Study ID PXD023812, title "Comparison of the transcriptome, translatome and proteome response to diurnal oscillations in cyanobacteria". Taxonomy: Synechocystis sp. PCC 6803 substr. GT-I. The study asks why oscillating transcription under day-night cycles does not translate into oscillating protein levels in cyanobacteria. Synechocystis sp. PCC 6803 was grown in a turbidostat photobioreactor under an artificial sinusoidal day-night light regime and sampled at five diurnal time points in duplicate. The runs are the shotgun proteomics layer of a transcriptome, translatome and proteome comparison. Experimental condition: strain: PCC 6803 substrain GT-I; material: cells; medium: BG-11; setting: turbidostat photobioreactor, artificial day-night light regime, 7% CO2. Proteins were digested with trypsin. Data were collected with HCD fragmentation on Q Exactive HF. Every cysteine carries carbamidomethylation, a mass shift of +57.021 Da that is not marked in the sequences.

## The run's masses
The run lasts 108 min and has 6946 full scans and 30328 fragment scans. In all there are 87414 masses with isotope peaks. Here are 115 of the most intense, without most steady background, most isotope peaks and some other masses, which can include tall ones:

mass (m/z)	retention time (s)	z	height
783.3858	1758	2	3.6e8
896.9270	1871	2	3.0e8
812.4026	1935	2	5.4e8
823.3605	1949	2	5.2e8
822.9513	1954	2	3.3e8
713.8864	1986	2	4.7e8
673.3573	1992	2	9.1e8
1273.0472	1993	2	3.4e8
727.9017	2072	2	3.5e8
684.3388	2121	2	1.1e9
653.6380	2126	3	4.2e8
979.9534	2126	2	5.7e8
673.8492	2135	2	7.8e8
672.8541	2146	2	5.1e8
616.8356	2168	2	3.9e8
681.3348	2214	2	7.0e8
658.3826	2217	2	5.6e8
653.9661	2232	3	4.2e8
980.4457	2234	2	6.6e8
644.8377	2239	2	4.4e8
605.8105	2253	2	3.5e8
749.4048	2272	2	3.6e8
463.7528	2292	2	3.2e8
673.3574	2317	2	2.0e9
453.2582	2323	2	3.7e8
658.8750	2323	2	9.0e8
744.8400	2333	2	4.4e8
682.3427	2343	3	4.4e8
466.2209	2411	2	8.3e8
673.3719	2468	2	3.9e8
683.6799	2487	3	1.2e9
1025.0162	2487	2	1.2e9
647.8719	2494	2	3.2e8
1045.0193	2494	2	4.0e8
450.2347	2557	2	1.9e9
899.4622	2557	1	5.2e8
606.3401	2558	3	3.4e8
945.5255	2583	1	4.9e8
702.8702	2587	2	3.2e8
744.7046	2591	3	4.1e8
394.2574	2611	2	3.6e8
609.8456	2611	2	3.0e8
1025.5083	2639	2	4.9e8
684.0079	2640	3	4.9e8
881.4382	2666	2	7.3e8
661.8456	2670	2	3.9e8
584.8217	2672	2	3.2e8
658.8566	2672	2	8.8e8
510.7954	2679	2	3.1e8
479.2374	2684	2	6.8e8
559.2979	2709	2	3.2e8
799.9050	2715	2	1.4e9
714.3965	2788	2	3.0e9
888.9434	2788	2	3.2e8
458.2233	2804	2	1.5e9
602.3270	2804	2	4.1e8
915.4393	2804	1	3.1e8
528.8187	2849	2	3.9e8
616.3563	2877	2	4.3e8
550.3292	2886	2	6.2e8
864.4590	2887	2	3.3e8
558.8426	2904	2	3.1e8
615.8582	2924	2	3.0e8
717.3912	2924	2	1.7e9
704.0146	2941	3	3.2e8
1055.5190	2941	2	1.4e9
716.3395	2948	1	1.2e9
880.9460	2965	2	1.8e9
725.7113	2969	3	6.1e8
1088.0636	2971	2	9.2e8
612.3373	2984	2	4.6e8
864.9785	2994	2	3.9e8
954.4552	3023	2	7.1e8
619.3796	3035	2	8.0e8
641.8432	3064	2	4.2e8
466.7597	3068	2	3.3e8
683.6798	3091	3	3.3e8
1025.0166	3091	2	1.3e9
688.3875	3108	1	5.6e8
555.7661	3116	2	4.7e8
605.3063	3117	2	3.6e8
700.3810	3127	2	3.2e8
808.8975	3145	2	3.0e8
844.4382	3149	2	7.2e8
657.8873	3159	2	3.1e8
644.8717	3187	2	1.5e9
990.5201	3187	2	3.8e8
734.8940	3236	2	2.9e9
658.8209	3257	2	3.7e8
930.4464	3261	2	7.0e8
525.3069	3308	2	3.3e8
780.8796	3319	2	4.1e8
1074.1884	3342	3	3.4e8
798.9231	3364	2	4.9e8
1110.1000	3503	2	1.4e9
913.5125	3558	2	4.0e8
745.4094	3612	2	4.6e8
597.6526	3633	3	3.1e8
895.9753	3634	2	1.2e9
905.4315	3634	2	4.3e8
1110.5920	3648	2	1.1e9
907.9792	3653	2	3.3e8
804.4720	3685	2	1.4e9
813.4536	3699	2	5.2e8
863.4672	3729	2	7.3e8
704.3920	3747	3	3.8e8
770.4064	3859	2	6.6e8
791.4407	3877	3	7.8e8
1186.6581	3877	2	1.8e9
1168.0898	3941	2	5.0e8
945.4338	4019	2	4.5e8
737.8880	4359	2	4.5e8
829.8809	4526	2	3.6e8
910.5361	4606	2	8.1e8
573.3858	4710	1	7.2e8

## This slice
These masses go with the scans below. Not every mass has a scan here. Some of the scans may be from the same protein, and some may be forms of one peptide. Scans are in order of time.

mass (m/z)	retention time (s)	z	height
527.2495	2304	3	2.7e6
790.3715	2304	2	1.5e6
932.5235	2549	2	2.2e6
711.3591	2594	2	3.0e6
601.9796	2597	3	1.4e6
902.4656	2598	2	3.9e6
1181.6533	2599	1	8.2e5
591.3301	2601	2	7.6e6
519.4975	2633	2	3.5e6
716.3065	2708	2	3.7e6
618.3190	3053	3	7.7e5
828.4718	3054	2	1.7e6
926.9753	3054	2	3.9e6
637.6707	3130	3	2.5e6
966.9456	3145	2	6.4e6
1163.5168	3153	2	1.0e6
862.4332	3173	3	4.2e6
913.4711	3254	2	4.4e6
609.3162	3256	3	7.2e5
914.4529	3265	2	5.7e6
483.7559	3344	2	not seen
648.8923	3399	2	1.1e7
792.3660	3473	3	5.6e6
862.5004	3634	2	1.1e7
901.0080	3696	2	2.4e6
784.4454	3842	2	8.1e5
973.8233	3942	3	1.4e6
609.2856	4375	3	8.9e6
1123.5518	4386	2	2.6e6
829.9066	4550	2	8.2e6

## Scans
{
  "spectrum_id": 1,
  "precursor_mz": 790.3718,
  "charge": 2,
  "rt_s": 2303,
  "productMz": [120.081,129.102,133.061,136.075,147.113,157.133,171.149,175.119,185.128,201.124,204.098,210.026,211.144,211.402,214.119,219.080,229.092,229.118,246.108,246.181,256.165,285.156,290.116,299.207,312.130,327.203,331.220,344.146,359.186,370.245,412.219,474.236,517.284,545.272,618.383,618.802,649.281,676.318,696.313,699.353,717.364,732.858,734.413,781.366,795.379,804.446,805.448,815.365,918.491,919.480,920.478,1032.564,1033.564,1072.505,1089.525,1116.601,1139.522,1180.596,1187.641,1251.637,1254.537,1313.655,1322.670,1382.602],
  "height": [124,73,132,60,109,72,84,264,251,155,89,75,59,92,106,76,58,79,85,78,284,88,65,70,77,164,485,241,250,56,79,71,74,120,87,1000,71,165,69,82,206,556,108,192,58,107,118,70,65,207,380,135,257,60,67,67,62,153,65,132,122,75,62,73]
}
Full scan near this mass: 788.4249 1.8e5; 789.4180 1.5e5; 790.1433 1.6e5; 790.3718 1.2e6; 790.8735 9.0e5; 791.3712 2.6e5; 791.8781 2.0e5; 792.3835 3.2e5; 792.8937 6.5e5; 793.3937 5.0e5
Candidates, best first:
1. DLDFGTVDAEADRR, 99%
Protein: Sll1273 protein (sll1273, P73541)
Peak identities: 120.081 is immonium F | 175.119 is y1 | 201.124 is a2 | 229.118 is b2 | 331.220 is y2 | 344.146 is b3 | 517.284 is y4 | 545.272 is y10^2 | 618.802 is y11^2 | 649.281 is b6 | 676.318 is y12^2 | 699.353 is y6-18 | 717.364 is y6 | 732.858 is y13^2 | 781.366 is prec-18^2 | 815.365 is y7-17 | 1072.505 is y10-17 | 1089.525 is y10

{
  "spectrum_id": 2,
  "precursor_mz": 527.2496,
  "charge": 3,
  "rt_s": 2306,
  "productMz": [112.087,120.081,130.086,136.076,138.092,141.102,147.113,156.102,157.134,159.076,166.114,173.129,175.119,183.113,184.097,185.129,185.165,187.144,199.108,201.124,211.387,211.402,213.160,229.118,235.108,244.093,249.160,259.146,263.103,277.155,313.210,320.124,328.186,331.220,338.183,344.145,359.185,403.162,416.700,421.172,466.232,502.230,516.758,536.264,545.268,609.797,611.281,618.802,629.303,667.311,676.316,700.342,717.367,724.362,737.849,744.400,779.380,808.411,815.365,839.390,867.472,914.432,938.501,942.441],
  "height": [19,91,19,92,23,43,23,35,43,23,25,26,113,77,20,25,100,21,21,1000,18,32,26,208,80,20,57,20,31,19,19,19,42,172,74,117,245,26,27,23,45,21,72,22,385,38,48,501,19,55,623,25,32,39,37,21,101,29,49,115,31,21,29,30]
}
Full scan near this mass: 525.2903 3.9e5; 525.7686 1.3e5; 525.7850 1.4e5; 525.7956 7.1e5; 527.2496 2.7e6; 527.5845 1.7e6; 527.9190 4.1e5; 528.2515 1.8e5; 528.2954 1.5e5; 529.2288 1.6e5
The same neutral mass as scan 1, at another charge and at about the same time. The peaks in common include that scan's b2, b3, y1, y2, y6, y10^2, y11^2 and y12^2.
Candidates, best first:
1. DLDFGTVDAEADRR, 99%
Protein: Sll1273 protein (sll1273, P73541)
Peak identities: 112.087 is immonium R-17 | 120.081 is immonium F | 159.076 is internal GT | 166.114 is y2^2 | 175.119 is y1 | 201.124 is a2 | 229.118 is b2 | 235.108 is internal DF-28 | 259.146 is y4^2 | 263.103 is internal DF | 313.210 is y2-18 | 320.124 is internal DFG | 331.220 is y2 | 344.145 is b3 | 359.185 is y6^2 | 416.700 is y7^2 | 421.172 is internal DFGT | 466.232 is y8^2 | 516.758 is y9^2 | 536.264 is y10-18^2 | 545.268 is y10^2 | 609.797 is y11-18^2 | 618.802 is y11^2 | 629.303 is y5-17 | 667.311 is y12-18^2 | 676.316 is y12^2 | 700.342 is y6-17 | 717.367 is y6 | 815.365 is y7-17 | 914.432 is y8-17
Probable co-eluting peptide: VLDLSADYR/2 at m/z 526.27, with 213.160 is b2 | 328.186 is b3 | 338.183 is y2 | 611.281 is y5 | 724.362 is y6 | 839.390 is y7

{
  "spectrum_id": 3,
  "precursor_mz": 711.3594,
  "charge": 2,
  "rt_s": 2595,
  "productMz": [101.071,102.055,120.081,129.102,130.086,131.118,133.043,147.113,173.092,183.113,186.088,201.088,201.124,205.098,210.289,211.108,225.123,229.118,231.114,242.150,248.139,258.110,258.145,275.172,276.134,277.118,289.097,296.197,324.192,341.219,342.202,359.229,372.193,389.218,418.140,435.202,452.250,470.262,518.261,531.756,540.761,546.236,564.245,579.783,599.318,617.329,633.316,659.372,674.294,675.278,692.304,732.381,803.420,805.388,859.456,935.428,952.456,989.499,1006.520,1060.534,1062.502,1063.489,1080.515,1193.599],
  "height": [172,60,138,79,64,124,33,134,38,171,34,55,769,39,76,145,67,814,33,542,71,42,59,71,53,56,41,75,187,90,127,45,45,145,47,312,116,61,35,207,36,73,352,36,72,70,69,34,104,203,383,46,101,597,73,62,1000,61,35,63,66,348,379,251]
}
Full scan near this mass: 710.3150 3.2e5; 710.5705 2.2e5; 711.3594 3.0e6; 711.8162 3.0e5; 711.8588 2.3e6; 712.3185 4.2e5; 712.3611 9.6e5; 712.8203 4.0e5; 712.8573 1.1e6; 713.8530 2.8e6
Candidates, best first:
1. EVIQFLQECQK, 99%
Protein: Sll1273 protein (sll1273, P73541)
Peak identities: 101.071 is immonium Q | 102.055 is a1 | 120.081 is immonium F | 129.102 is y1-18 | 130.086 is y1-17 | 133.043 is immonium C(cam) | 147.113 is y1 | 201.124 is a2 | 211.108 is b2-18 | 229.118 is b2 | 242.150 is internal IQ | 248.139 is internal QF-28 | 258.110 is internal QE | 258.145 is y2-17 | 275.172 is y2 | 276.134 is internal QF | 289.097 is internal CQ | 324.192 is b3-18 | 341.219 is internal VIQ | 342.202 is b3 | 389.218 is internal IQF | 418.140 is internal QEC | 435.202 is y3 | 452.250 is b4-18 | 470.262 is b4 | 518.261 is internal FLQE | 531.756 is y8-18^2 | 540.761 is y8^2 | 546.236 is y4-18 | 564.245 is y4 | 599.318 is b5-18 | 617.329 is b5 | 674.294 is y5-18 | 675.278 is y5-17 | 692.304 is y5 | 805.388 is y6 | 935.428 is y7-17 | 952.456 is y7 | 1062.502 is y8-18 | 1063.489 is y8-17 | 1080.515 is y8 | 1193.599 is y9

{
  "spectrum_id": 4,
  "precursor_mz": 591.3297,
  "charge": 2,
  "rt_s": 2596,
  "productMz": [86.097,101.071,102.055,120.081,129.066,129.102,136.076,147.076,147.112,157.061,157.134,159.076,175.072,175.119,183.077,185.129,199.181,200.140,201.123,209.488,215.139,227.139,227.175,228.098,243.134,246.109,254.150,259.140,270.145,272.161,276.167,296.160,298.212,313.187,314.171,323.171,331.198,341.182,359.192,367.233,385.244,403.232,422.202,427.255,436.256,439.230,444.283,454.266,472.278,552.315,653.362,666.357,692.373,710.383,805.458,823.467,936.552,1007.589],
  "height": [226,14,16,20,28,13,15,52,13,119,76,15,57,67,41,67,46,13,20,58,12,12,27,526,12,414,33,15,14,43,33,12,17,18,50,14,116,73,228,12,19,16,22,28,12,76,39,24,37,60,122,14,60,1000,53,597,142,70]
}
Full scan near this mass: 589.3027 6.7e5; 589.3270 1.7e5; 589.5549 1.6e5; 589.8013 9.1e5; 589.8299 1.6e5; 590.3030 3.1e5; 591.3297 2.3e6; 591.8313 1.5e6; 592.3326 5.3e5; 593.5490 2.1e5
Candidates, best first:
1. SSALLGTLYTR, 99%
Protein: UDP-N-acetylmuramoyl-L-alanyl-D-glutamate--2,6-diaminopimelate ligase (murE, Q55469)
Peak identities: 86.097 is immonium L/I | 136.076 is immonium Y | 147.076 is a2 | 157.061 is b2-18 | 157.134 is internal AL-28 | 159.076 is internal SA | 175.072 is b2 | 175.119 is y1 | 185.129 is internal AL | 199.181 is internal LL-28 | 215.139 is internal TL | 227.175 is internal LL | 228.098 is b3-18 | 246.109 is b3 | 254.150 is internal SAL-18 | 259.140 is y2-17 | 272.161 is internal SAL | 276.167 is y2 | 298.212 is internal ALL | 331.198 is a4 | 341.182 is b4-18 | 359.192 is b4 | 385.244 is internal SALL | 403.232 is y7-18^2 | 422.202 is y3-17 | 439.230 is y3 | 444.283 is a5 | 454.266 is b5-18 | 472.278 is b5 | 552.315 is y4 | 653.362 is y5 | 692.373 is y6-18 | 710.383 is y6 | 805.458 is y7-18 | 823.467 is y7 | 936.552 is y8 | 1007.589 is y9

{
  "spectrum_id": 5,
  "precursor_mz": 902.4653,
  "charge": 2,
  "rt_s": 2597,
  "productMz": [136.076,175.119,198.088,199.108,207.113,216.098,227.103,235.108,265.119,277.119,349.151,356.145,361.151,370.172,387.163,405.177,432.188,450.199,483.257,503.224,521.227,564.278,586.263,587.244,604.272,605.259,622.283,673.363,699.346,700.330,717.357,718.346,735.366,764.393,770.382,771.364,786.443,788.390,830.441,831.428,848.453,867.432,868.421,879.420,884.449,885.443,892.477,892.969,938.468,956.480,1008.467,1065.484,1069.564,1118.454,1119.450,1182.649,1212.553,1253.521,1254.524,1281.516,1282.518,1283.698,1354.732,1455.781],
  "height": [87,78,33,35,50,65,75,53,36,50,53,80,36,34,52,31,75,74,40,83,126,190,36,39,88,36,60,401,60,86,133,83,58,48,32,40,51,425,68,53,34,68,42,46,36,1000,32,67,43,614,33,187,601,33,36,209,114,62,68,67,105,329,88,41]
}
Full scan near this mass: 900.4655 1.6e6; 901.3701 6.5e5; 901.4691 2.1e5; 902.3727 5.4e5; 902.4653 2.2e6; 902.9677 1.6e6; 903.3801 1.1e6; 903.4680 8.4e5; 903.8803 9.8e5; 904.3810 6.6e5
Candidates, best first:
1. AYNTATLIAPN[+0.9840]GQELAR, 98%
Protein: Deaminated glutathione amidase (sll0601, P55175)
Peak identities: 136.076 is immonium Y | 175.119 is y1 | 198.088 is internal NT-18 | 207.113 is a2 | 216.098 is internal NT | 235.108 is b2 | 349.151 is b3 | 432.188 is b4-18 | 450.199 is b4 | 503.224 is b5-18 | 604.272 is b6-18 | 605.259 is b6-17 | 622.283 is b6 | 673.363 is y6 | 717.357 is b7-18 | 718.346 is b7-17 | 735.366 is b7 | 770.382 is y7-18 | 771.364 is y7-17 | 788.390 is y7 | 830.441 is b8-18 | 831.428 is b8-17 | 848.453 is b8 | 867.432 is y8-18 | 868.421 is y8-17 | 885.443 is y8 | 938.468 is y9-18 | 956.480 is y9 | 1069.564 is y10 | 1182.649 is y11 | 1283.698 is y12 | 1354.732 is y13 | 1455.781 is y14

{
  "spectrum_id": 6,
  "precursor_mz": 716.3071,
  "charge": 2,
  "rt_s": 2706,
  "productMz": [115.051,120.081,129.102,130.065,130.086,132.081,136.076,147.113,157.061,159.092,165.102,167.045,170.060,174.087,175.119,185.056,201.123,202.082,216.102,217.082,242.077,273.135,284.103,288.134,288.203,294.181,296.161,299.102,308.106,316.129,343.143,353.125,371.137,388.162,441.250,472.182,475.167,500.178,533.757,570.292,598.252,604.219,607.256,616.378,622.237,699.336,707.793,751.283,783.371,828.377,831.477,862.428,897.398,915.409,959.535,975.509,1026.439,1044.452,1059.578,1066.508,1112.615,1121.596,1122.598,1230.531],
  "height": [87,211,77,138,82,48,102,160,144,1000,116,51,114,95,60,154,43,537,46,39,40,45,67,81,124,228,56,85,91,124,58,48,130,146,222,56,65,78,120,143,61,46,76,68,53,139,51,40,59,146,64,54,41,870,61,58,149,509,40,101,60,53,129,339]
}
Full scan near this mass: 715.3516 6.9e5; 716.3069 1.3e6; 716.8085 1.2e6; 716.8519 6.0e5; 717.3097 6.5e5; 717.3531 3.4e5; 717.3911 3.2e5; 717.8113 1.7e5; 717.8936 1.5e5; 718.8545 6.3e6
Candidates, best first:
1. SNWESEEEFFK, 99%
Protein: Uncharacterized protein (sll5128, Q6ZEK2)
Peak identities: 120.081 is immonium F | 129.102 is y1-18 | 130.086 is y1-17 | 147.113 is y1 | 159.092 is immonium W | 174.087 is a2 | 185.056 is b2-17 | 202.082 is b2 | 217.082 is internal ES | 288.134 is internal WE-28 | 294.181 is y2 | 316.129 is internal WE | 371.137 is b3-17 | 388.162 is b3 | 441.250 is y3 | 475.167 is internal ESEE | 500.178 is b4-17 | 570.292 is y4 | 607.256 is y9-17^2 | 699.336 is y5 | 707.793 is prec-17^2 | 828.377 is y6 | 897.398 is y7-18 | 915.409 is y7 | 1026.439 is y8-18 | 1044.452 is y8 | 1230.531 is y9

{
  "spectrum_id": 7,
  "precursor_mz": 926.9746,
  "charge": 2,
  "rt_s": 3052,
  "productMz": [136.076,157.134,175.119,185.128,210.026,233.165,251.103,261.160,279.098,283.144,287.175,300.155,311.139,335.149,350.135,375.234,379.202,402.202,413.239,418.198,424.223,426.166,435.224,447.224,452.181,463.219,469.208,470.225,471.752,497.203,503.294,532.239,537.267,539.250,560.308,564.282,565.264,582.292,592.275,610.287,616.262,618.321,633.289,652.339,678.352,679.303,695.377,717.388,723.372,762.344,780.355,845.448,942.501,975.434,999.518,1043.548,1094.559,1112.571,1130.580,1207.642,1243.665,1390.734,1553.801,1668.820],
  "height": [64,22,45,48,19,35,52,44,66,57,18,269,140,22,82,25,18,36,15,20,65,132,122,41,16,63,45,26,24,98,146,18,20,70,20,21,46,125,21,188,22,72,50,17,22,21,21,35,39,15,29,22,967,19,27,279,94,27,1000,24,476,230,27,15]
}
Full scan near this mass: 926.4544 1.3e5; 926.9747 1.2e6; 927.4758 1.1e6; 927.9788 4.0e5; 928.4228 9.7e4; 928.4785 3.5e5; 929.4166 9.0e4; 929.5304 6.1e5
Candidates, best first:
1. LADYFISTPQVDQSLR, 99%
Protein: Sll1273 protein (sll1273, P73541)
Peak identities: 136.076 is immonium Y | 157.134 is a2 | 175.119 is y1 | 185.128 is b2 | 233.165 is internal FI-28 | 251.103 is internal DY-28 | 261.160 is internal FI | 279.098 is internal DY | 283.144 is internal YF-28 | 300.155 is b3 | 311.139 is internal YF | 350.135 is internal ADY | 375.234 is y3 | 424.223 is internal YFI | 426.166 is internal DYF | 435.224 is a4 | 463.219 is b4 | 471.752 is y8^2 | 497.203 is internal ADYF | 503.294 is y4 | 539.250 is internal DYFI | 582.292 is a5 | 592.275 is b5-18 | 610.287 is b5 | 618.321 is y5 | 695.377 is a6 | 717.388 is y6 | 723.372 is b6 | 845.448 is y7 | 942.501 is y8 | 1043.548 is y9 | 1112.571 is y10-18 | 1130.580 is y10 | 1243.665 is y11 | 1390.734 is y12 | 1553.801 is y13 | 1668.820 is y14

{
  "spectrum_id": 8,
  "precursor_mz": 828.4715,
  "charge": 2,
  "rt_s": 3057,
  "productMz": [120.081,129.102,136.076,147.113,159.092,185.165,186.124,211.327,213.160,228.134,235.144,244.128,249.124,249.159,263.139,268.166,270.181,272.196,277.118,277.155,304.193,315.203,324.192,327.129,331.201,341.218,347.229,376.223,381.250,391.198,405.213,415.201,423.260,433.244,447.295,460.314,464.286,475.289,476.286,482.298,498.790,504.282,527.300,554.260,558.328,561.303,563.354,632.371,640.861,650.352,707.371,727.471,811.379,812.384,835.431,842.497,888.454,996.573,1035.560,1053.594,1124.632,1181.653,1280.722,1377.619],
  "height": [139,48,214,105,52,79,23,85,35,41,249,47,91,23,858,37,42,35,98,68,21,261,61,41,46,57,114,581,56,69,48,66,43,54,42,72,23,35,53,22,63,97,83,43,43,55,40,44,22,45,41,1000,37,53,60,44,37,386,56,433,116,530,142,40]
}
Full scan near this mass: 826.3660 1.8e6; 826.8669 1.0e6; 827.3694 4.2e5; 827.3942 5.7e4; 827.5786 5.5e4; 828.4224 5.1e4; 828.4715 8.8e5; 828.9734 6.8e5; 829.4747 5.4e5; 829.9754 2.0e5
Candidates, best first:
1. VYLVGAGPGDPGLITVK, 99%
Protein: Uroporphyrinogen-III C-methyltransferase (cobA, Q55749)
Peak identities: 129.102 is y1-18 | 136.076 is immonium Y | 147.113 is y1 | 185.165 is internal LV-28 | 213.160 is internal LV | 228.134 is internal VGA | 235.144 is a2 | 249.159 is internal YL-28 | 263.139 is b2 | 268.166 is internal PGL | 270.181 is internal LVG | 277.155 is internal YL | 327.129 is internal GPGD | 341.218 is internal LVGA | 347.229 is y3 | 376.223 is b3 | 381.250 is internal PGLI | 433.244 is internal YLVG | 447.295 is a4 | 460.314 is y4 | 475.289 is b4 | 482.298 is internal PGLIT | 498.790 is y10^2 | 527.300 is y11^2 | 640.861 is y14^2 | 727.471 is y7 | 842.497 is y8 | 996.573 is y10 | 1053.594 is y11 | 1124.632 is y12 | 1181.653 is y13 | 1280.722 is y14

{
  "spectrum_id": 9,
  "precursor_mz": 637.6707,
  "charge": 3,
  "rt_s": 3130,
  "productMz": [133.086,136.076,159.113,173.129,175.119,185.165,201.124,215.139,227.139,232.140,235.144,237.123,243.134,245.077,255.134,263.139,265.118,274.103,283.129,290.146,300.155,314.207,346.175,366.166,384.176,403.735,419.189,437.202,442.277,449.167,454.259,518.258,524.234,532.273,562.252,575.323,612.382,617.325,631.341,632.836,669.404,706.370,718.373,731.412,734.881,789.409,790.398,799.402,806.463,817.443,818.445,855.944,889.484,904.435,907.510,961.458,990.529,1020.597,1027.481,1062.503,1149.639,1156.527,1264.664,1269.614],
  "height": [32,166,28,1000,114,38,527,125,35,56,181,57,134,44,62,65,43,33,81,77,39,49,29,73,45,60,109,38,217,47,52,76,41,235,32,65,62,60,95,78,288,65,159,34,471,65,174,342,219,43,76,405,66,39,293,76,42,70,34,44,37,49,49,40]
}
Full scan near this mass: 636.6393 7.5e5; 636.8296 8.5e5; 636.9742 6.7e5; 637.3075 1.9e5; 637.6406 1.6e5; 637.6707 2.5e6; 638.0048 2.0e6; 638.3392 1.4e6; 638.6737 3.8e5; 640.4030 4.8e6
Candidates, best first:
1. TVIEGFDEITHGGLPIGR, 99%
Protein: Circadian clock oscillator protein KaiC 1 (kaiC1, P74646)
Peak identities: 173.129 is a2 | 175.119 is y1 | 201.124 is b2 | 215.139 is internal IT | 232.140 is y2 | 243.134 is internal IE | 245.077 is internal DE | 300.155 is internal IEG | 314.207 is b3 | 403.735 is y8^2 | 442.277 is y4 | 449.167 is internal EGFD | 454.259 is y9^2 | 575.323 is y11^2 | 612.382 is y6 | 632.836 is y12^2 | 669.404 is y7 | 706.370 is y13^2 | 734.881 is y14^2 | 790.398 is y15-18^2 | 799.402 is y15^2 | 806.463 is y8 | 855.944 is y16^2 | 907.510 is y9 | 1020.597 is y10 | 1149.639 is y11 | 1264.664 is y12
Probable co-eluting peptide: YVTYATFTGDASVLEDR/3 at m/z 636.64, with 263.139 is b2 | 290.146 is y2 | 419.189 is y3 | 532.273 is y4 | 631.341 is y5 | 718.373 is y6 | 789.409 is y7 | 904.435 is y8 | 961.458 is y9 | 1062.503 is y10

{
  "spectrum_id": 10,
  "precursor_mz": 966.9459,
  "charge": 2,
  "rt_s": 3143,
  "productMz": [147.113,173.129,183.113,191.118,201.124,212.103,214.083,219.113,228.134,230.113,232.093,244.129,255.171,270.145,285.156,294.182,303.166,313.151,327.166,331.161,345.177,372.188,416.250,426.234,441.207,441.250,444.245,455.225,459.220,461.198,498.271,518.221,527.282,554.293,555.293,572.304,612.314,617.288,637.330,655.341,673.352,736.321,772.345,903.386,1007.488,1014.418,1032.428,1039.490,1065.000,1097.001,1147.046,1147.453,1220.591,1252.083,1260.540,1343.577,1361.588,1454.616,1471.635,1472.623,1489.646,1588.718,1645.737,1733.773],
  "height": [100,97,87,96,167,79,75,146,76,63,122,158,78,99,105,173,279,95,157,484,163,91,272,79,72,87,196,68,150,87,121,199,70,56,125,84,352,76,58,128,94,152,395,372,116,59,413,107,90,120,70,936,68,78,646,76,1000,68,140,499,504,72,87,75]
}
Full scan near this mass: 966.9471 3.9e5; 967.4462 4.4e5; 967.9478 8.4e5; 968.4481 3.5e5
Candidates, best first:
1. ISSGVQTLDEMCGGGFFK, 99%
Protein: Circadian clock oscillator protein KaiC 1 (kaiC1, P74646)
Peak identities: 147.113 is y1 | 173.129 is a2 | 183.113 is b2-18 | 201.124 is b2 | 212.103 is internal QT-18 | 214.083 is internal SSG-18 | 228.134 is internal VQ | 230.113 is internal QT | 232.093 is internal SSG | 244.129 is internal SGV | 270.145 is b3-18 | 285.156 is internal GVQ | 294.182 is y2 | 327.166 is b4-18 | 331.161 is internal SSGV | 345.177 is b4 | 372.188 is internal SGVQ | 416.250 is a5 | 426.234 is b5-18 | 441.250 is y3 | 444.245 is b5 | 498.271 is y4 | 554.293 is b6-18 | 555.293 is y5 | 572.304 is b6 | 612.314 is y6 | 655.341 is b7-18 | 673.352 is b7 | 736.321 is y13-18^2 | 772.345 is y7 | 903.386 is y8 | 1014.418 is y9-18 | 1032.428 is y9 | 1147.453 is y10 | 1260.540 is y11 | 1343.577 is y12-18 | 1361.588 is y12 | 1471.635 is y13-18 | 1472.623 is y13-17 | 1489.646 is y13 | 1588.718 is y14 | 1645.737 is y15

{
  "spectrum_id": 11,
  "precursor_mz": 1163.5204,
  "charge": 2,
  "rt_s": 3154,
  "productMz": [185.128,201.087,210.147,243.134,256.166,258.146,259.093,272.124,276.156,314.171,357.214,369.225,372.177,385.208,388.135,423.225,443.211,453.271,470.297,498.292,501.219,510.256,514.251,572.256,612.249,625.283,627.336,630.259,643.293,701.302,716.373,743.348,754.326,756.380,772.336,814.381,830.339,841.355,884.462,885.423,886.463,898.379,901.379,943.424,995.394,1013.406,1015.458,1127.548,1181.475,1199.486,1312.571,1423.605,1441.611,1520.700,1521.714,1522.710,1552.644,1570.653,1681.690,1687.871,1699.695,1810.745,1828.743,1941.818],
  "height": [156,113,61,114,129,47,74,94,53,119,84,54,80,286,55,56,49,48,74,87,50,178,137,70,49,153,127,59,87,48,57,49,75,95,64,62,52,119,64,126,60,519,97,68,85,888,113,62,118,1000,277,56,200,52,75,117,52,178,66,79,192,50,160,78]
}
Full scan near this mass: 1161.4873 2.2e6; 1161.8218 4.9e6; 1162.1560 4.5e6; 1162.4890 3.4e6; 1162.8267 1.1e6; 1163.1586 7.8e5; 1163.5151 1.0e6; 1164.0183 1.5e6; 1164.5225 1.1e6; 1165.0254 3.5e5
Candidates, best first:
1. LAAELEEEEIWN[+0.9840]GSEDSFEK, 99%
Protein: Uncharacterized protein (sll5128, Q6ZEK2)
Peak identities: 185.128 is b2 | 201.087 is internal AE | 243.134 is internal EL | 256.166 is b3 | 258.146 is y2-18 | 259.093 is internal EE | 272.124 is internal AAE | 276.156 is y2 | 314.171 is internal AEL | 357.214 is a4 | 372.177 is internal ELE | 385.208 is b4 | 388.135 is internal EEE | 423.225 is y3 | 443.211 is internal AELE | 470.297 is a5 | 498.292 is b5 | 501.219 is internal ELEE | 510.256 is y4 | 625.283 is y5 | 627.336 is b6 | 754.326 is y6 | 756.380 is b7 | 841.355 is y7 | 885.423 is b8 | 898.379 is y8 | 995.394 is y9-18 | 1013.406 is y9 | 1127.548 is b10 | 1181.475 is y10-18 | 1199.486 is y10 | 1312.571 is y11 | 1423.605 is y12-18 | 1441.611 is y12 | 1552.644 is y13-18 | 1570.653 is y13 | 1681.690 is y14-18 | 1699.695 is y14 | 1810.745 is y15-18 | 1828.743 is y15 | 1941.818 is y16

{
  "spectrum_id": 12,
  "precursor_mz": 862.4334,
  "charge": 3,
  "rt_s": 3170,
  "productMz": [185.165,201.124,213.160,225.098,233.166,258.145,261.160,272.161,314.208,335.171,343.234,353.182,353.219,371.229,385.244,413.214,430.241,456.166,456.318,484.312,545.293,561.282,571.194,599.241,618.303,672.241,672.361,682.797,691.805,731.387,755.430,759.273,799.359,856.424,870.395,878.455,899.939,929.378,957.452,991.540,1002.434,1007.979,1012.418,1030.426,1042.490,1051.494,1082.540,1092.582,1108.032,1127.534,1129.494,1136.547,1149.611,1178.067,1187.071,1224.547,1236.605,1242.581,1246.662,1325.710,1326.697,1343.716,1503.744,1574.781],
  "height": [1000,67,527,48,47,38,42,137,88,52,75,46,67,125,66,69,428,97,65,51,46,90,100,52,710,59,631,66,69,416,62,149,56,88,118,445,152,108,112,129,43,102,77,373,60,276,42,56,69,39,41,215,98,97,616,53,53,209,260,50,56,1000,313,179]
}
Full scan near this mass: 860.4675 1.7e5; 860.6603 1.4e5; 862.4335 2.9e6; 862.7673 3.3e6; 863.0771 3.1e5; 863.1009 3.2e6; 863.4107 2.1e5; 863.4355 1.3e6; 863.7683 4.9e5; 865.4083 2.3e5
Candidates, best first:
1. IVTGLSTN[+0.9840]SHACPPGTLFIGMPGTR, 99%
Protein: UDP-N-acetylmuramoyl-L-alanyl-D-glutamate--2,6-diaminopimelate ligase (murE, Q55469)
Peak identities: 185.165 is a2 | 201.124 is internal VT | 213.160 is b2 | 225.098 is internal SH | 233.166 is internal LF-28 | 258.145 is internal VTG | 261.160 is internal LF | 272.161 is internal TGL | 314.208 is b3 | 343.234 is a4 | 353.182 is internal PPGT | 353.219 is b4-18 | 371.229 is b4 | 413.214 is y4-17 | 430.241 is y4 | 456.166 is internal SHAC | 456.318 is a5 | 484.312 is b5 | 561.282 is y5 | 618.303 is y6 | 672.361 is y13^2 | 731.387 is y7 | 856.424 is y16^2 | 878.455 is y8 | 899.939 is y17^2 | 957.452 is y18^2 | 991.540 is y9 | 1007.979 is y19^2 | 1042.490 is y20-18^2 | 1051.494 is y20^2 | 1082.540 is b11 | 1092.582 is y10 | 1108.032 is y21^2 | 1127.534 is y22-18^2 | 1136.547 is y22^2 | 1149.611 is y11 | 1178.067 is y23-18^2 | 1187.071 is y23^2 | 1236.605 is y24^2 | 1242.581 is b12 | 1246.662 is y12 | 1325.710 is y13-18 | 1326.697 is y13-17 | 1343.716 is y13 | 1503.744 is y14 | 1574.781 is y15

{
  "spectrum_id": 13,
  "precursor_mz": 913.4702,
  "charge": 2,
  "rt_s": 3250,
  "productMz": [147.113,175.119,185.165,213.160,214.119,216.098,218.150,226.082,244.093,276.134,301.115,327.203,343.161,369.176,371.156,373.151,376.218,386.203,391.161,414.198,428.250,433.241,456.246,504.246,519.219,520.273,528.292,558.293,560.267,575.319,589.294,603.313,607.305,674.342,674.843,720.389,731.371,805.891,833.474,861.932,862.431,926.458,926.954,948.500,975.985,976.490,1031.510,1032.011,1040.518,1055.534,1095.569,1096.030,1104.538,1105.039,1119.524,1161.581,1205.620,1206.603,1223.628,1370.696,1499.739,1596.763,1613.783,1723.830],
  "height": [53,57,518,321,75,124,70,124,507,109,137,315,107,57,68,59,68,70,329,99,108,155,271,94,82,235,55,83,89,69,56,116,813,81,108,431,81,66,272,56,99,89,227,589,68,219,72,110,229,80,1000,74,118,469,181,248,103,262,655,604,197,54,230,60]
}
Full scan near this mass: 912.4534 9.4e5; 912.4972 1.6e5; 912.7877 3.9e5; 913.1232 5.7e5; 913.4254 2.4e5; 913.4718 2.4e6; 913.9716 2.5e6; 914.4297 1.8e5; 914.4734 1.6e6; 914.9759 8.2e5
Candidates, best first:
1. LVNEFQFDLISSGGTAK, 99%
Protein: Bifunctional purine biosynthesis protein PurH (purH, P74741)
Peak identities: 147.113 is y1 | 185.165 is a2 | 213.160 is b2 | 214.119 is internal VN | 216.098 is internal GGT | 218.150 is y2 | 226.082 is internal NE-18 | 244.093 is internal NE | 276.134 is internal FQ | 327.203 is b3 | 343.161 is internal VNE | 373.151 is internal NEF-18 | 376.218 is y4 | 391.161 is internal NEF | 428.250 is a4 | 433.241 is y5 | 456.246 is b4 | 504.246 is internal QFDL | 519.219 is internal NEFQ | 520.273 is y6 | 575.319 is a5 | 589.294 is y7-18 | 603.313 is b5 | 607.305 is y7 | 720.389 is y8 | 731.371 is b6 | 833.474 is y9 | 948.500 is y10 | 1095.569 is y11 | 1205.620 is y12-18 | 1206.603 is y12-17 | 1223.628 is y12 | 1370.696 is y13 | 1499.739 is y14 | 1596.763 is y15-17 | 1613.783 is y15

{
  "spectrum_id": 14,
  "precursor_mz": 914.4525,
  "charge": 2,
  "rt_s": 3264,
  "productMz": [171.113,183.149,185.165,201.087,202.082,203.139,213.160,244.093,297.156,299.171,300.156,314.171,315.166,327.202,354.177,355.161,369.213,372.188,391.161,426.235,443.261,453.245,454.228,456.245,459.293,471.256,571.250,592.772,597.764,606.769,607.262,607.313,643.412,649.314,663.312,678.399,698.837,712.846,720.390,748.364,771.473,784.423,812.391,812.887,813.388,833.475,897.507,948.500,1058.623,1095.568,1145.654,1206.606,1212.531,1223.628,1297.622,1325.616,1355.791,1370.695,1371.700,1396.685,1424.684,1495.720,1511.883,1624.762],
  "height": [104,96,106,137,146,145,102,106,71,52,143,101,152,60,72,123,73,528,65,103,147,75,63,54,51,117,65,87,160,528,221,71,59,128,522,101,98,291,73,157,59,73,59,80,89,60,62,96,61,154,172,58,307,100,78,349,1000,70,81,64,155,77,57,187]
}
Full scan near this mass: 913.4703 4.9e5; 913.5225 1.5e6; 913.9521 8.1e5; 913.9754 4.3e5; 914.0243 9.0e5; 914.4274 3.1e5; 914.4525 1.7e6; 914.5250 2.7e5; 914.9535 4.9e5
Candidates, best first:
1. LVN[+0.9840]EFQFDLISSGGTAK at M+1, 30%
2. LVNEFQ[+0.9840]FDLISSGGTAK at M+1, 20%
3. LVN[+0.9840]EFQ[+0.9840]FDLISSGGTAK, 15%
The 1 Da shift has two readings: isotope or deamidation.
Protein: Bifunctional purine biosynthesis protein PurH (purH, P74741), if the peptide is right
Peak identities for the leading candidate: 185.165 is a2 | 213.160 is b2 | 720.390 is y8 | 833.475 is y9 | 948.500 is y10 | 1095.568 is y11 | 1206.606 is y12-17 | 1223.628 is y12 | 1370.695 is y13 | 1371.700 is y13+i

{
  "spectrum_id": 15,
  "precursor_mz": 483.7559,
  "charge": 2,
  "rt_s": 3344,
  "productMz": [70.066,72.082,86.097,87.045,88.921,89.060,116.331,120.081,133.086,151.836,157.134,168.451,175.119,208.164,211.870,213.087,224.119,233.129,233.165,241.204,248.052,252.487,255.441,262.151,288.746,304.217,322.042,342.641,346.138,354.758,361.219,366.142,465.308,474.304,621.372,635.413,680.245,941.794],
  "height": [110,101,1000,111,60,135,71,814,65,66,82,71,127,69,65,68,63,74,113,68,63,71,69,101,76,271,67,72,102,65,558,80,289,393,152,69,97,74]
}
Candidates, best first:
1. [-17.0265]-QYAFIVSR, 99%
Protein: Thylakoid membrane protein slr1796 (slr1796, P72804)
Peak identities: 72.082 is immonium V | 86.097 is immonium L/I | 120.081 is immonium F | 175.119 is y1 | 262.151 is y2 | 346.138 is b3 | 361.219 is y3 | 474.304 is y4 | 621.372 is y5

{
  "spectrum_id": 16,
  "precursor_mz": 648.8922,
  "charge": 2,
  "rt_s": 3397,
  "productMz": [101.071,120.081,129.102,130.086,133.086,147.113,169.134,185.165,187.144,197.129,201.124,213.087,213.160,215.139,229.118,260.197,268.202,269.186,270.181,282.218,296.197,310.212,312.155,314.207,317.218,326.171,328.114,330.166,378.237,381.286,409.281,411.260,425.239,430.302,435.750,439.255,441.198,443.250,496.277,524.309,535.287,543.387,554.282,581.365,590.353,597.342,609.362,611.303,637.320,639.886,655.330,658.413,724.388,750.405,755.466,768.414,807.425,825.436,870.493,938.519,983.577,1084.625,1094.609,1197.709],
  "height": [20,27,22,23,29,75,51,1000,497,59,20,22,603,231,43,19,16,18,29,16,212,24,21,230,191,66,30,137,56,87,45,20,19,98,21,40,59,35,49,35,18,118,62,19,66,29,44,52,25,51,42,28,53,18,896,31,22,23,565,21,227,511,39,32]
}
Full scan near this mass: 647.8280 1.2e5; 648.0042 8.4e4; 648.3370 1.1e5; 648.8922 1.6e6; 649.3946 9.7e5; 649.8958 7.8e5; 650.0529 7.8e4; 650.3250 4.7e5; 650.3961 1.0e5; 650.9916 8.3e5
Candidates, best first:
1. VLTIDPDLIGIK, 99%
Protein: 2-C-methyl-D-erythritol 2,4-cyclodiphosphate synthase (ispF, P73426)
Peak identities: 129.102 is y1-18 | 130.086 is y1-17 | 147.113 is y1 | 185.165 is a2 | 187.144 is internal LT-28 | 197.129 is internal LT-18 | 201.124 is internal ID-28 | 213.087 is internal DP | 213.160 is b2 | 215.139 is internal LT | 229.118 is internal ID | 260.197 is y2 | 296.197 is b3-18 | 312.155 is internal TID-18 | 314.207 is b3 | 317.218 is y3 | 326.171 is internal IDP | 328.114 is internal DPD | 330.166 is internal TID | 378.237 is y7^2 | 409.281 is b4-18 | 430.302 is y4 | 435.750 is y8^2 | 439.255 is internal PDLI | 441.198 is internal IDPD | 443.250 is internal LTID | 496.277 is internal PDLIG | 524.309 is b5-18 | 543.387 is y5 | 590.353 is y11-18^2 | 609.362 is internal PDLIGI | 639.886 is prec-18^2 | 658.413 is y6 | 755.466 is y7 | 870.493 is y8 | 983.577 is y9 | 1084.625 is y10 | 1197.709 is y11

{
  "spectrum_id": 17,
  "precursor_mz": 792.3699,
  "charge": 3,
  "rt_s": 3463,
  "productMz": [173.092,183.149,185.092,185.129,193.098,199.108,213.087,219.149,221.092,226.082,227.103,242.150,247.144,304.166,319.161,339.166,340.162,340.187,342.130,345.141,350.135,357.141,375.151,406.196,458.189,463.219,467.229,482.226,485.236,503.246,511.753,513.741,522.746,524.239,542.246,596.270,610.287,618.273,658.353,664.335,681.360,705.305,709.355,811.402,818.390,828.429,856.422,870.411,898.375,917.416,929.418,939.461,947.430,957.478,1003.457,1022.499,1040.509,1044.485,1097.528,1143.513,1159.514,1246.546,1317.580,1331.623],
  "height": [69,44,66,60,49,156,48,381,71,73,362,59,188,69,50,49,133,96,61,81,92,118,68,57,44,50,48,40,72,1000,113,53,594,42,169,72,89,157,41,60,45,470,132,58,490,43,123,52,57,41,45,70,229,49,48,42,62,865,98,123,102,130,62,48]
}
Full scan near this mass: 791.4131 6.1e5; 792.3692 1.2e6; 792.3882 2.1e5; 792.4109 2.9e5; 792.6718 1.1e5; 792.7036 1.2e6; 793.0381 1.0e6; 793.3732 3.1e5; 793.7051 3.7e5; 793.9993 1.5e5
Candidates, best first:
1. FVGYELFTTASDPELSDPSGDK, 99%
Protein: Uncharacterized protein (sll5128, Q6ZEK2)
Peak identities: 173.092 is internal TA | 185.092 is internal PS | 193.098 is internal GY-28 | 199.108 is internal PE-28 | 213.087 is internal DP | 219.149 is a2 | 221.092 is internal GY | 227.103 is internal PE | 247.144 is b2 | 304.166 is b3 | 319.161 is y3 | 340.187 is internal PEL | 342.130 is internal DPE | 350.135 is internal GYE | 357.141 is internal DPSG | 375.151 is internal TASD | 406.196 is y4 | 463.219 is internal GYEL | 467.229 is b4 | 485.236 is y5-18 | 503.246 is y5 | 513.741 is y10-18^2 | 522.746 is y10^2 | 542.246 is internal PELSD | 596.270 is b5 | 618.273 is y6 | 681.360 is a6 | 705.305 is y7 | 709.355 is b6 | 818.390 is y8 | 828.429 is a7 | 856.422 is b7 | 929.418 is y9-18 | 939.461 is b8-18 | 947.430 is y9 | 957.478 is b8 | 1040.509 is b9-18 | 1044.485 is y10 | 1159.514 is y11 | 1246.546 is y12 | 1317.580 is y13 | 1331.623 is b12

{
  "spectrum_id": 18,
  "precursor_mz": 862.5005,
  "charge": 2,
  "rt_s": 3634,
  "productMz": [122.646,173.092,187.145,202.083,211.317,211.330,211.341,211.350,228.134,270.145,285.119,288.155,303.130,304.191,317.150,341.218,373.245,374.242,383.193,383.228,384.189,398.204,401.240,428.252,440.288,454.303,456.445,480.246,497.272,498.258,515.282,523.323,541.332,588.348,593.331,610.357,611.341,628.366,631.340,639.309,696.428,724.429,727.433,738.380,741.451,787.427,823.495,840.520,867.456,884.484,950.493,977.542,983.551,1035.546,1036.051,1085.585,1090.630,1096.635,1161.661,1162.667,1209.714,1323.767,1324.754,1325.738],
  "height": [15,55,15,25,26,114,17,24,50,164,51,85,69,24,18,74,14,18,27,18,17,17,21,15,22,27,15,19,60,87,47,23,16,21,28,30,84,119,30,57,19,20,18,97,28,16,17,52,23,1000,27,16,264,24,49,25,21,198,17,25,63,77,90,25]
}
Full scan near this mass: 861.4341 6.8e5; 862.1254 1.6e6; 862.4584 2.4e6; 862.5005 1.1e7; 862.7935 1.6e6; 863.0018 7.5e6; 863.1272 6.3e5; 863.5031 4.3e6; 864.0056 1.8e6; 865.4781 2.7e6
Candidates, best first:
1. SSLINLLVPGVEQQVK, 99%
Protein: Small ribosomal subunit biogenesis GTPase RsgA (rsgA, P52640)
Peak identities: 228.134 is internal IN | 270.145 is b3-18 | 288.155 is b3 | 341.218 is internal LIN | 373.245 is a4 | 374.242 is y3 | 383.193 is internal PGVE | 383.228 is b4-18 | 401.240 is b4 | 428.252 is internal SLIN | 440.288 is internal NLLV | 454.303 is internal LINL | 497.272 is b5-18 | 498.258 is b5-17 | 515.282 is b5 | 610.357 is b6-18 | 611.341 is b6-17 | 628.366 is b6 | 631.340 is y5 | 639.309 is internal PGVEQQ | 724.429 is b7-17 | 741.451 is b7 | 787.427 is y7 | 823.495 is b8-17 | 840.520 is b8 | 867.456 is y8-17 | 884.484 is y8 | 983.551 is y9 | 1096.635 is y10 | 1209.714 is y11 | 1323.767 is y12

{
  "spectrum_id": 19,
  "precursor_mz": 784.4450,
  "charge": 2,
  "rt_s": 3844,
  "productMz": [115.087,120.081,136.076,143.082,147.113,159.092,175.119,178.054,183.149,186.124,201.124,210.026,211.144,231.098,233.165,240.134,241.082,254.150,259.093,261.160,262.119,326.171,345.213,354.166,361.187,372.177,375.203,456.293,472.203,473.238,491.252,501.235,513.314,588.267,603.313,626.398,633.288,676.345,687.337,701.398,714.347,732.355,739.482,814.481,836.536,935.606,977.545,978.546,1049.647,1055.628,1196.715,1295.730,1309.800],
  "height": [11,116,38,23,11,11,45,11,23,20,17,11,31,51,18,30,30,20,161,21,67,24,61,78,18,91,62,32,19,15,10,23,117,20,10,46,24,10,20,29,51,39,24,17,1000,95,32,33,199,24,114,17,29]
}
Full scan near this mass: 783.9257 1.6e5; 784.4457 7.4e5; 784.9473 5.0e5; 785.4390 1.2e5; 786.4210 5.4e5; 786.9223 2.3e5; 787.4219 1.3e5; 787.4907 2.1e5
Candidates, best first:
1. EELFNVPLLGPAIR, 99%
Protein: 1-acyl-sn-glycerol-3-phosphate acyltransferase (sll1848, P74498)
Peak identities: 120.081 is immonium F | 175.119 is y1 | 183.149 is internal PL-28 | 211.144 is internal PL | 231.098 is a2 | 233.165 is internal LF-28 | 241.082 is b2-18 | 259.093 is b2 | 261.160 is internal LF | 262.119 is internal FN | 354.166 is b3-18 | 361.187 is internal FNV | 372.177 is b3 | 375.203 is internal LFN | 456.293 is y4 | 501.235 is b4-18 | 513.314 is y5 | 626.398 is y6 | 633.288 is b5 | 714.347 is b6-18 | 732.355 is b6 | 739.482 is y7 | 836.536 is y8 | 935.606 is y9 | 1049.647 is y10 | 1196.715 is y11 | 1309.800 is y12

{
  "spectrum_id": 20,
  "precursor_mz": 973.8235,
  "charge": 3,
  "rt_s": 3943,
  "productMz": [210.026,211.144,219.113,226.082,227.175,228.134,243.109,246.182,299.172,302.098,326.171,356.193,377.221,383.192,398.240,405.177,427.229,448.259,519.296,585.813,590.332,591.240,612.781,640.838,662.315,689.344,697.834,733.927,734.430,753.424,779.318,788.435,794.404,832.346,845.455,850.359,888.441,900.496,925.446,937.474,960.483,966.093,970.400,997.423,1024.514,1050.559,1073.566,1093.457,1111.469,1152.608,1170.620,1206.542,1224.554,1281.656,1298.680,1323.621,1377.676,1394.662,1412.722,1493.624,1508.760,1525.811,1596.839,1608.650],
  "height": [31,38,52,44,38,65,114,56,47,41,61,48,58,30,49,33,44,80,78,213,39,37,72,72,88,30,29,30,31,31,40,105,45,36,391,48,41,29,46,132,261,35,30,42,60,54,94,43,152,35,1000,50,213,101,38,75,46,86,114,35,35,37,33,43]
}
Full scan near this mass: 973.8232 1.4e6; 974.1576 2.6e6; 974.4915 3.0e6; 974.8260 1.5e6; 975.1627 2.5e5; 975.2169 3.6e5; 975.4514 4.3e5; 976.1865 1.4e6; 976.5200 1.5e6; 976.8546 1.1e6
Candidates, best first:
1. AFN[+0.9840]ADATSAFGGIVALNQPLDGPTAAAMVK, 95%
Protein: Bifunctional purine biosynthesis protein PurH (purH, P74741)
Peak identities: 211.144 is internal PL | 219.113 is b2 | 228.134 is internal LN | 243.109 is internal NQ | 246.182 is y2 | 299.172 is internal ALN | 302.098 is internal N[+0.9840]AD | 326.171 is internal PLD | 356.193 is internal LNQ | 377.221 is y3 | 383.192 is internal PLDG | 398.240 is internal VALN | 405.177 is b4 | 427.229 is internal ALNQ | 448.259 is y4 | 519.296 is y5 | 585.813 is y12^2 | 590.332 is y6 | 591.240 is b6 | 640.838 is y13-18^2 | 779.318 is b8 | 788.435 is y8 | 832.346 is b9-18 | 845.455 is y9 | 850.359 is b9 | 960.483 is y10 | 997.423 is b10 | 1073.566 is y11 | 1093.457 is b12-18 | 1111.469 is b12 | 1152.608 is y12-18 | 1170.620 is y12 | 1206.542 is b13-18 | 1224.554 is b13 | 1281.656 is y13-17 | 1298.680 is y13 | 1323.621 is b14 | 1394.662 is b15 | 1412.722 is y14 | 1525.811 is y15 | 1596.839 is y16

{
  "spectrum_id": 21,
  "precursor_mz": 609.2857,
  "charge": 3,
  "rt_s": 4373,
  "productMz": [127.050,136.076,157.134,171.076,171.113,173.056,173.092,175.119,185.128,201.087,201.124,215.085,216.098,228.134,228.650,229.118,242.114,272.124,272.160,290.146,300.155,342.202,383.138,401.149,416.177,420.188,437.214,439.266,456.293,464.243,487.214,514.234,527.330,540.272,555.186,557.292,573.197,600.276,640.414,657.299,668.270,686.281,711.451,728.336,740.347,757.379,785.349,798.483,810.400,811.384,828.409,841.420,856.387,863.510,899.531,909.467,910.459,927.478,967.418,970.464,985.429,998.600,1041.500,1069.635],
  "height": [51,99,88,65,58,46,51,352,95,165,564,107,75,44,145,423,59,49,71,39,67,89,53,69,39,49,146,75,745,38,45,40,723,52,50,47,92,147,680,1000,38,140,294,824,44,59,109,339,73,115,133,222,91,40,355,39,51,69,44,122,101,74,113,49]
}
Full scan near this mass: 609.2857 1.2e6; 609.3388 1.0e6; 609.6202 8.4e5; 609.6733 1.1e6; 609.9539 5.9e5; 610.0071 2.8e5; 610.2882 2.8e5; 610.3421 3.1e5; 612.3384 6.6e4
Candidates, best first: unknown
Some peaks fit a peptide that may have been co-isolated: DLLNTAEAVTSAIAPALR/3 at m/z 609.34, with 175.119 is y1 | 229.118 is b2 | 342.202 is b3 | 456.293 is y4 | 527.330 is y5 | 557.292 is b5 | 640.414 is y6 | 711.451 is y7 | 798.483 is y8 | 828.409 is b8 | 899.531 is y9 | 927.478 is b9 | 998.600 is y10 | 1069.635 is y11

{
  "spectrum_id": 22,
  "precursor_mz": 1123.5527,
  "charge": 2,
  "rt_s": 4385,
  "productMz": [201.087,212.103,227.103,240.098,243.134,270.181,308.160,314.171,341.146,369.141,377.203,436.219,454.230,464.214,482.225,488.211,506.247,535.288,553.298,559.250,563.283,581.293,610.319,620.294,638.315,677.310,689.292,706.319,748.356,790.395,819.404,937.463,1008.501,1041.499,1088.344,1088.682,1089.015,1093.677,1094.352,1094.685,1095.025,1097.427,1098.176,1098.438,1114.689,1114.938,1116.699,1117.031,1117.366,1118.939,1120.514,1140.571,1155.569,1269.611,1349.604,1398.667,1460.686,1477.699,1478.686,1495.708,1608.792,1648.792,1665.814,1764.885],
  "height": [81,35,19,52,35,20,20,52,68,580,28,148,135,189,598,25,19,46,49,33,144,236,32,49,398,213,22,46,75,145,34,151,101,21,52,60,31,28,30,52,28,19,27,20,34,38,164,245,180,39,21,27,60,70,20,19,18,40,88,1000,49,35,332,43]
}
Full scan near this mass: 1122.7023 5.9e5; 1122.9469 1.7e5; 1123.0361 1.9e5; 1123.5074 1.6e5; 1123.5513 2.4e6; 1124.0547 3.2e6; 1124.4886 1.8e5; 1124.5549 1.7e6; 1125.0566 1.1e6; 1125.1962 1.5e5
Candidates, best first:
1. [-17.0265]-QGAELVGLPENFAFLGNETEK, 99%
Protein: Deaminated glutathione amidase (sll0601, P55175)
Peak identities: 201.087 is internal AE | 212.103 is a3 | 227.103 is internal PE | 240.098 is b3 | 243.134 is internal EL | 270.181 is internal LVG | 314.171 is internal AEL | 341.146 is a4 | 369.141 is b4 | 377.203 is y3 | 454.230 is a5 | 464.214 is b5-18 | 482.225 is b5 | 488.211 is internal PENF | 506.247 is y4 | 553.298 is a6 | 559.250 is internal PENFA | 563.283 is b6-18 | 581.293 is b6 | 610.319 is a7 | 620.294 is y5 | 638.315 is b7 | 677.310 is y6 | 706.319 is internal PENFAF | 748.356 is y13^2 | 790.395 is y7 | 937.463 is y8 | 1008.501 is y9 | 1155.569 is y10 | 1269.611 is y11 | 1477.699 is y13-18 | 1478.686 is y13-17 | 1495.708 is y13 | 1608.792 is y14 | 1648.792 is y15-17 | 1665.814 is y15 | 1764.885 is y16

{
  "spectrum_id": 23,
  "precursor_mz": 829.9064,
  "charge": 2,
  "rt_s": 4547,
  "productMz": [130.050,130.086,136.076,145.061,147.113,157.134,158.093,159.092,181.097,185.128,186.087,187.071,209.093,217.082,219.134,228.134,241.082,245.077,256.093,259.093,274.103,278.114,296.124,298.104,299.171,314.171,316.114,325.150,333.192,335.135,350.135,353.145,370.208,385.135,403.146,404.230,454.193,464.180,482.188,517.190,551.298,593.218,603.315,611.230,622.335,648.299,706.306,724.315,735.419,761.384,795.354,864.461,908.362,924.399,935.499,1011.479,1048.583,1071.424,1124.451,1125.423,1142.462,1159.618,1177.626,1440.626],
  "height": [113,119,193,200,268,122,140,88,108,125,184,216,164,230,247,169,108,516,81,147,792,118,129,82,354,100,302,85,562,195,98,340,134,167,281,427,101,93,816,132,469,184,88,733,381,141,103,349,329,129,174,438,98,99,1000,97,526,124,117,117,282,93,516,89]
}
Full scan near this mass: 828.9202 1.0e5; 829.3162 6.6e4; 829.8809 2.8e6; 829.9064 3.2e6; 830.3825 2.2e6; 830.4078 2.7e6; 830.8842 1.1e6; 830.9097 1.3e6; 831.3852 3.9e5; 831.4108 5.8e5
Candidates, best first:
1. [-17.0265]-QPSGEELAELAFAWK, 99%
Protein: Bifunctional purine biosynthesis protein PurH (purH, P74741)
Peak identities: 130.086 is y1-17 | 145.061 is internal SG | 147.113 is y1 | 157.134 is internal LA-28 | 159.092 is immonium W | 181.097 is a2 | 185.128 is internal LA | 187.071 is internal GE | 209.093 is b2 | 241.082 is internal EE-18 | 256.093 is internal SGE-18 | 259.093 is internal EE | 274.103 is internal SGE | 278.114 is b3-18 | 296.124 is b3 | 314.171 is internal ELA | 325.150 is a4 | 333.192 is y2 | 335.135 is b4-18 | 353.145 is b4 | 403.146 is internal SGEE | 404.230 is y3 | 454.193 is a5 | 464.180 is b5-18 | 482.188 is b5 | 551.298 is y4 | 593.218 is b6-18 | 611.230 is b6 | 622.335 is y5 | 706.306 is b7-18 | 724.315 is b7 | 735.419 is y6 | 795.354 is b8 | 864.461 is y7 | 924.399 is b9 | 935.499 is y8 | 1048.583 is y9 | 1159.618 is y10-18 | 1177.626 is y10
Probable co-eluting peptide: DEANSYLDYAINALS/2 at m/z 829.88, with 219.134 is y2 | 245.077 is b2 | 316.114 is b3 | 517.190 is b5 | 908.362 is b8 | 1071.424 is b9 | 1142.462 is b10 | 1440.626 is b13

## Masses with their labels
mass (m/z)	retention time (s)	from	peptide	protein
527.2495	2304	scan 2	DLDFGTVDAEADRR	Sll1273 protein (P73541)
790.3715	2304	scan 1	DLDFGTVDAEADRR	Sll1273 protein (P73541)
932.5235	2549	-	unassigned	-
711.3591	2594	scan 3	EVIQFLQECQK	Sll1273 protein (P73541)
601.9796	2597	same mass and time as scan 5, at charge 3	AYNTATLIAPN[+0.9840]GQELAR	sll0601
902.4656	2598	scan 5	AYNTATLIAPN[+0.9840]GQELAR	sll0601
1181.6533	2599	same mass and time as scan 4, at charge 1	SSALLGTLYTR	murE
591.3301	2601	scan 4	SSALLGTLYTR	murE
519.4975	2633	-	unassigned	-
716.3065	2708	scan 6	SNWESEEEFFK	Uncharacterized protein (Q6ZEK2)
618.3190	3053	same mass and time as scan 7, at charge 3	LADYFISTPQVDQSLR	Sll1273 protein (P73541)
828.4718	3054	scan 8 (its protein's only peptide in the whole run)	VYLVGAGPGDPGLITVK	cobA (rests on one peptide)
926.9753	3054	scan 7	LADYFISTPQVDQSLR	Sll1273 protein (P73541)
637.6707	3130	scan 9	TVIEGFDEITHGGLPIGR	kaiC1
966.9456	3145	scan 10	ISSGVQTLDEMCGGGFFK	kaiC1
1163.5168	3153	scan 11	LAAELEEEEIWN[+0.9840]GSEDSFEK	Uncharacterized protein (Q6ZEK2)
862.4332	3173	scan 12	IVTGLSTN[+0.9840]SHACPPGTLFIGMPGTR	murE
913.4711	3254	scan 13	LVNEFQFDLISSGGTAK	purH
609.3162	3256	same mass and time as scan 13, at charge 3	LVNEFQFDLISSGGTAK	purH
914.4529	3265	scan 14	LVN[+0.9840]EFQFDLISSGGTAK at M+1 (only a guess)	purH, if the peptide is right
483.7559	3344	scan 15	[-17.0265]-QYAFIVSR	slr1796
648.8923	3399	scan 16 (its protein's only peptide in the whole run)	VLTIDPDLIGIK	ispF (rests on one peptide)
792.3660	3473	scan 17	FVGYELFTTASDPELSDPSGDK	Uncharacterized protein (Q6ZEK2)
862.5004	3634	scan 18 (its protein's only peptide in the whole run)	SSLINLLVPGVEQQVK	rsgA (rests on one peptide)
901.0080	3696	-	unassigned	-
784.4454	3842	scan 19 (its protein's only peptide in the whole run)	EELFNVPLLGPAIR	1-acyl-sn-glycerol-3-phosphate acyltransferase (P74498) (rests on one peptide)
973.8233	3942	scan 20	AFN[+0.9840]ADATSAFGGIVALNQPLDGPTAAAMVK	purH
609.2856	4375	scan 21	unassigned	-
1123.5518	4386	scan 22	[-17.0265]-QGAELVGLPENFAFLGNETEK	sll0601
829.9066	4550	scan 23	[-17.0265]-QPSGEELAELAFAWK	purH

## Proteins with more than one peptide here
- Scans 1, 2, 3 and 7: 3 peptides of Sll1273 protein (sll1273, P73541). These scans cover residues 12-41 and 330-340 of its 474 residues.
- Scans 4 and 12: 2 peptides of UDP-N-acetylmuramoyl-L-alanyl-D-glutamate--2,6-diaminopimelate ligase (murE, Q55469). These scans cover residues 34-58 and 147-157 of its 505 residues.
- Scans 5 and 22: 2 peptides of Deaminated glutathione amidase (sll0601, P55175). These scans cover residues 34-54 and 96-112 of its 272 residues.
- Scans 6, 11 and 17: 3 peptides of Uncharacterized protein (sll5128, Q6ZEK2). These scans cover residues 57-67, 71-92 and 275-294 of its 345 residues.
- Scans 9 and 10: 2 peptides of Circadian clock oscillator protein KaiC 1 (kaiC1, P74646). These scans cover residues 24-41 and 264-281 of its 519 residues.
- Scans 13, 20 and 23: 3 peptides of Bifunctional purine biosynthesis protein PurH (purH, P74741). These scans cover residues 22-38, 294-323 and 393-407 of its 511 residues. Scan 14 may belong here too.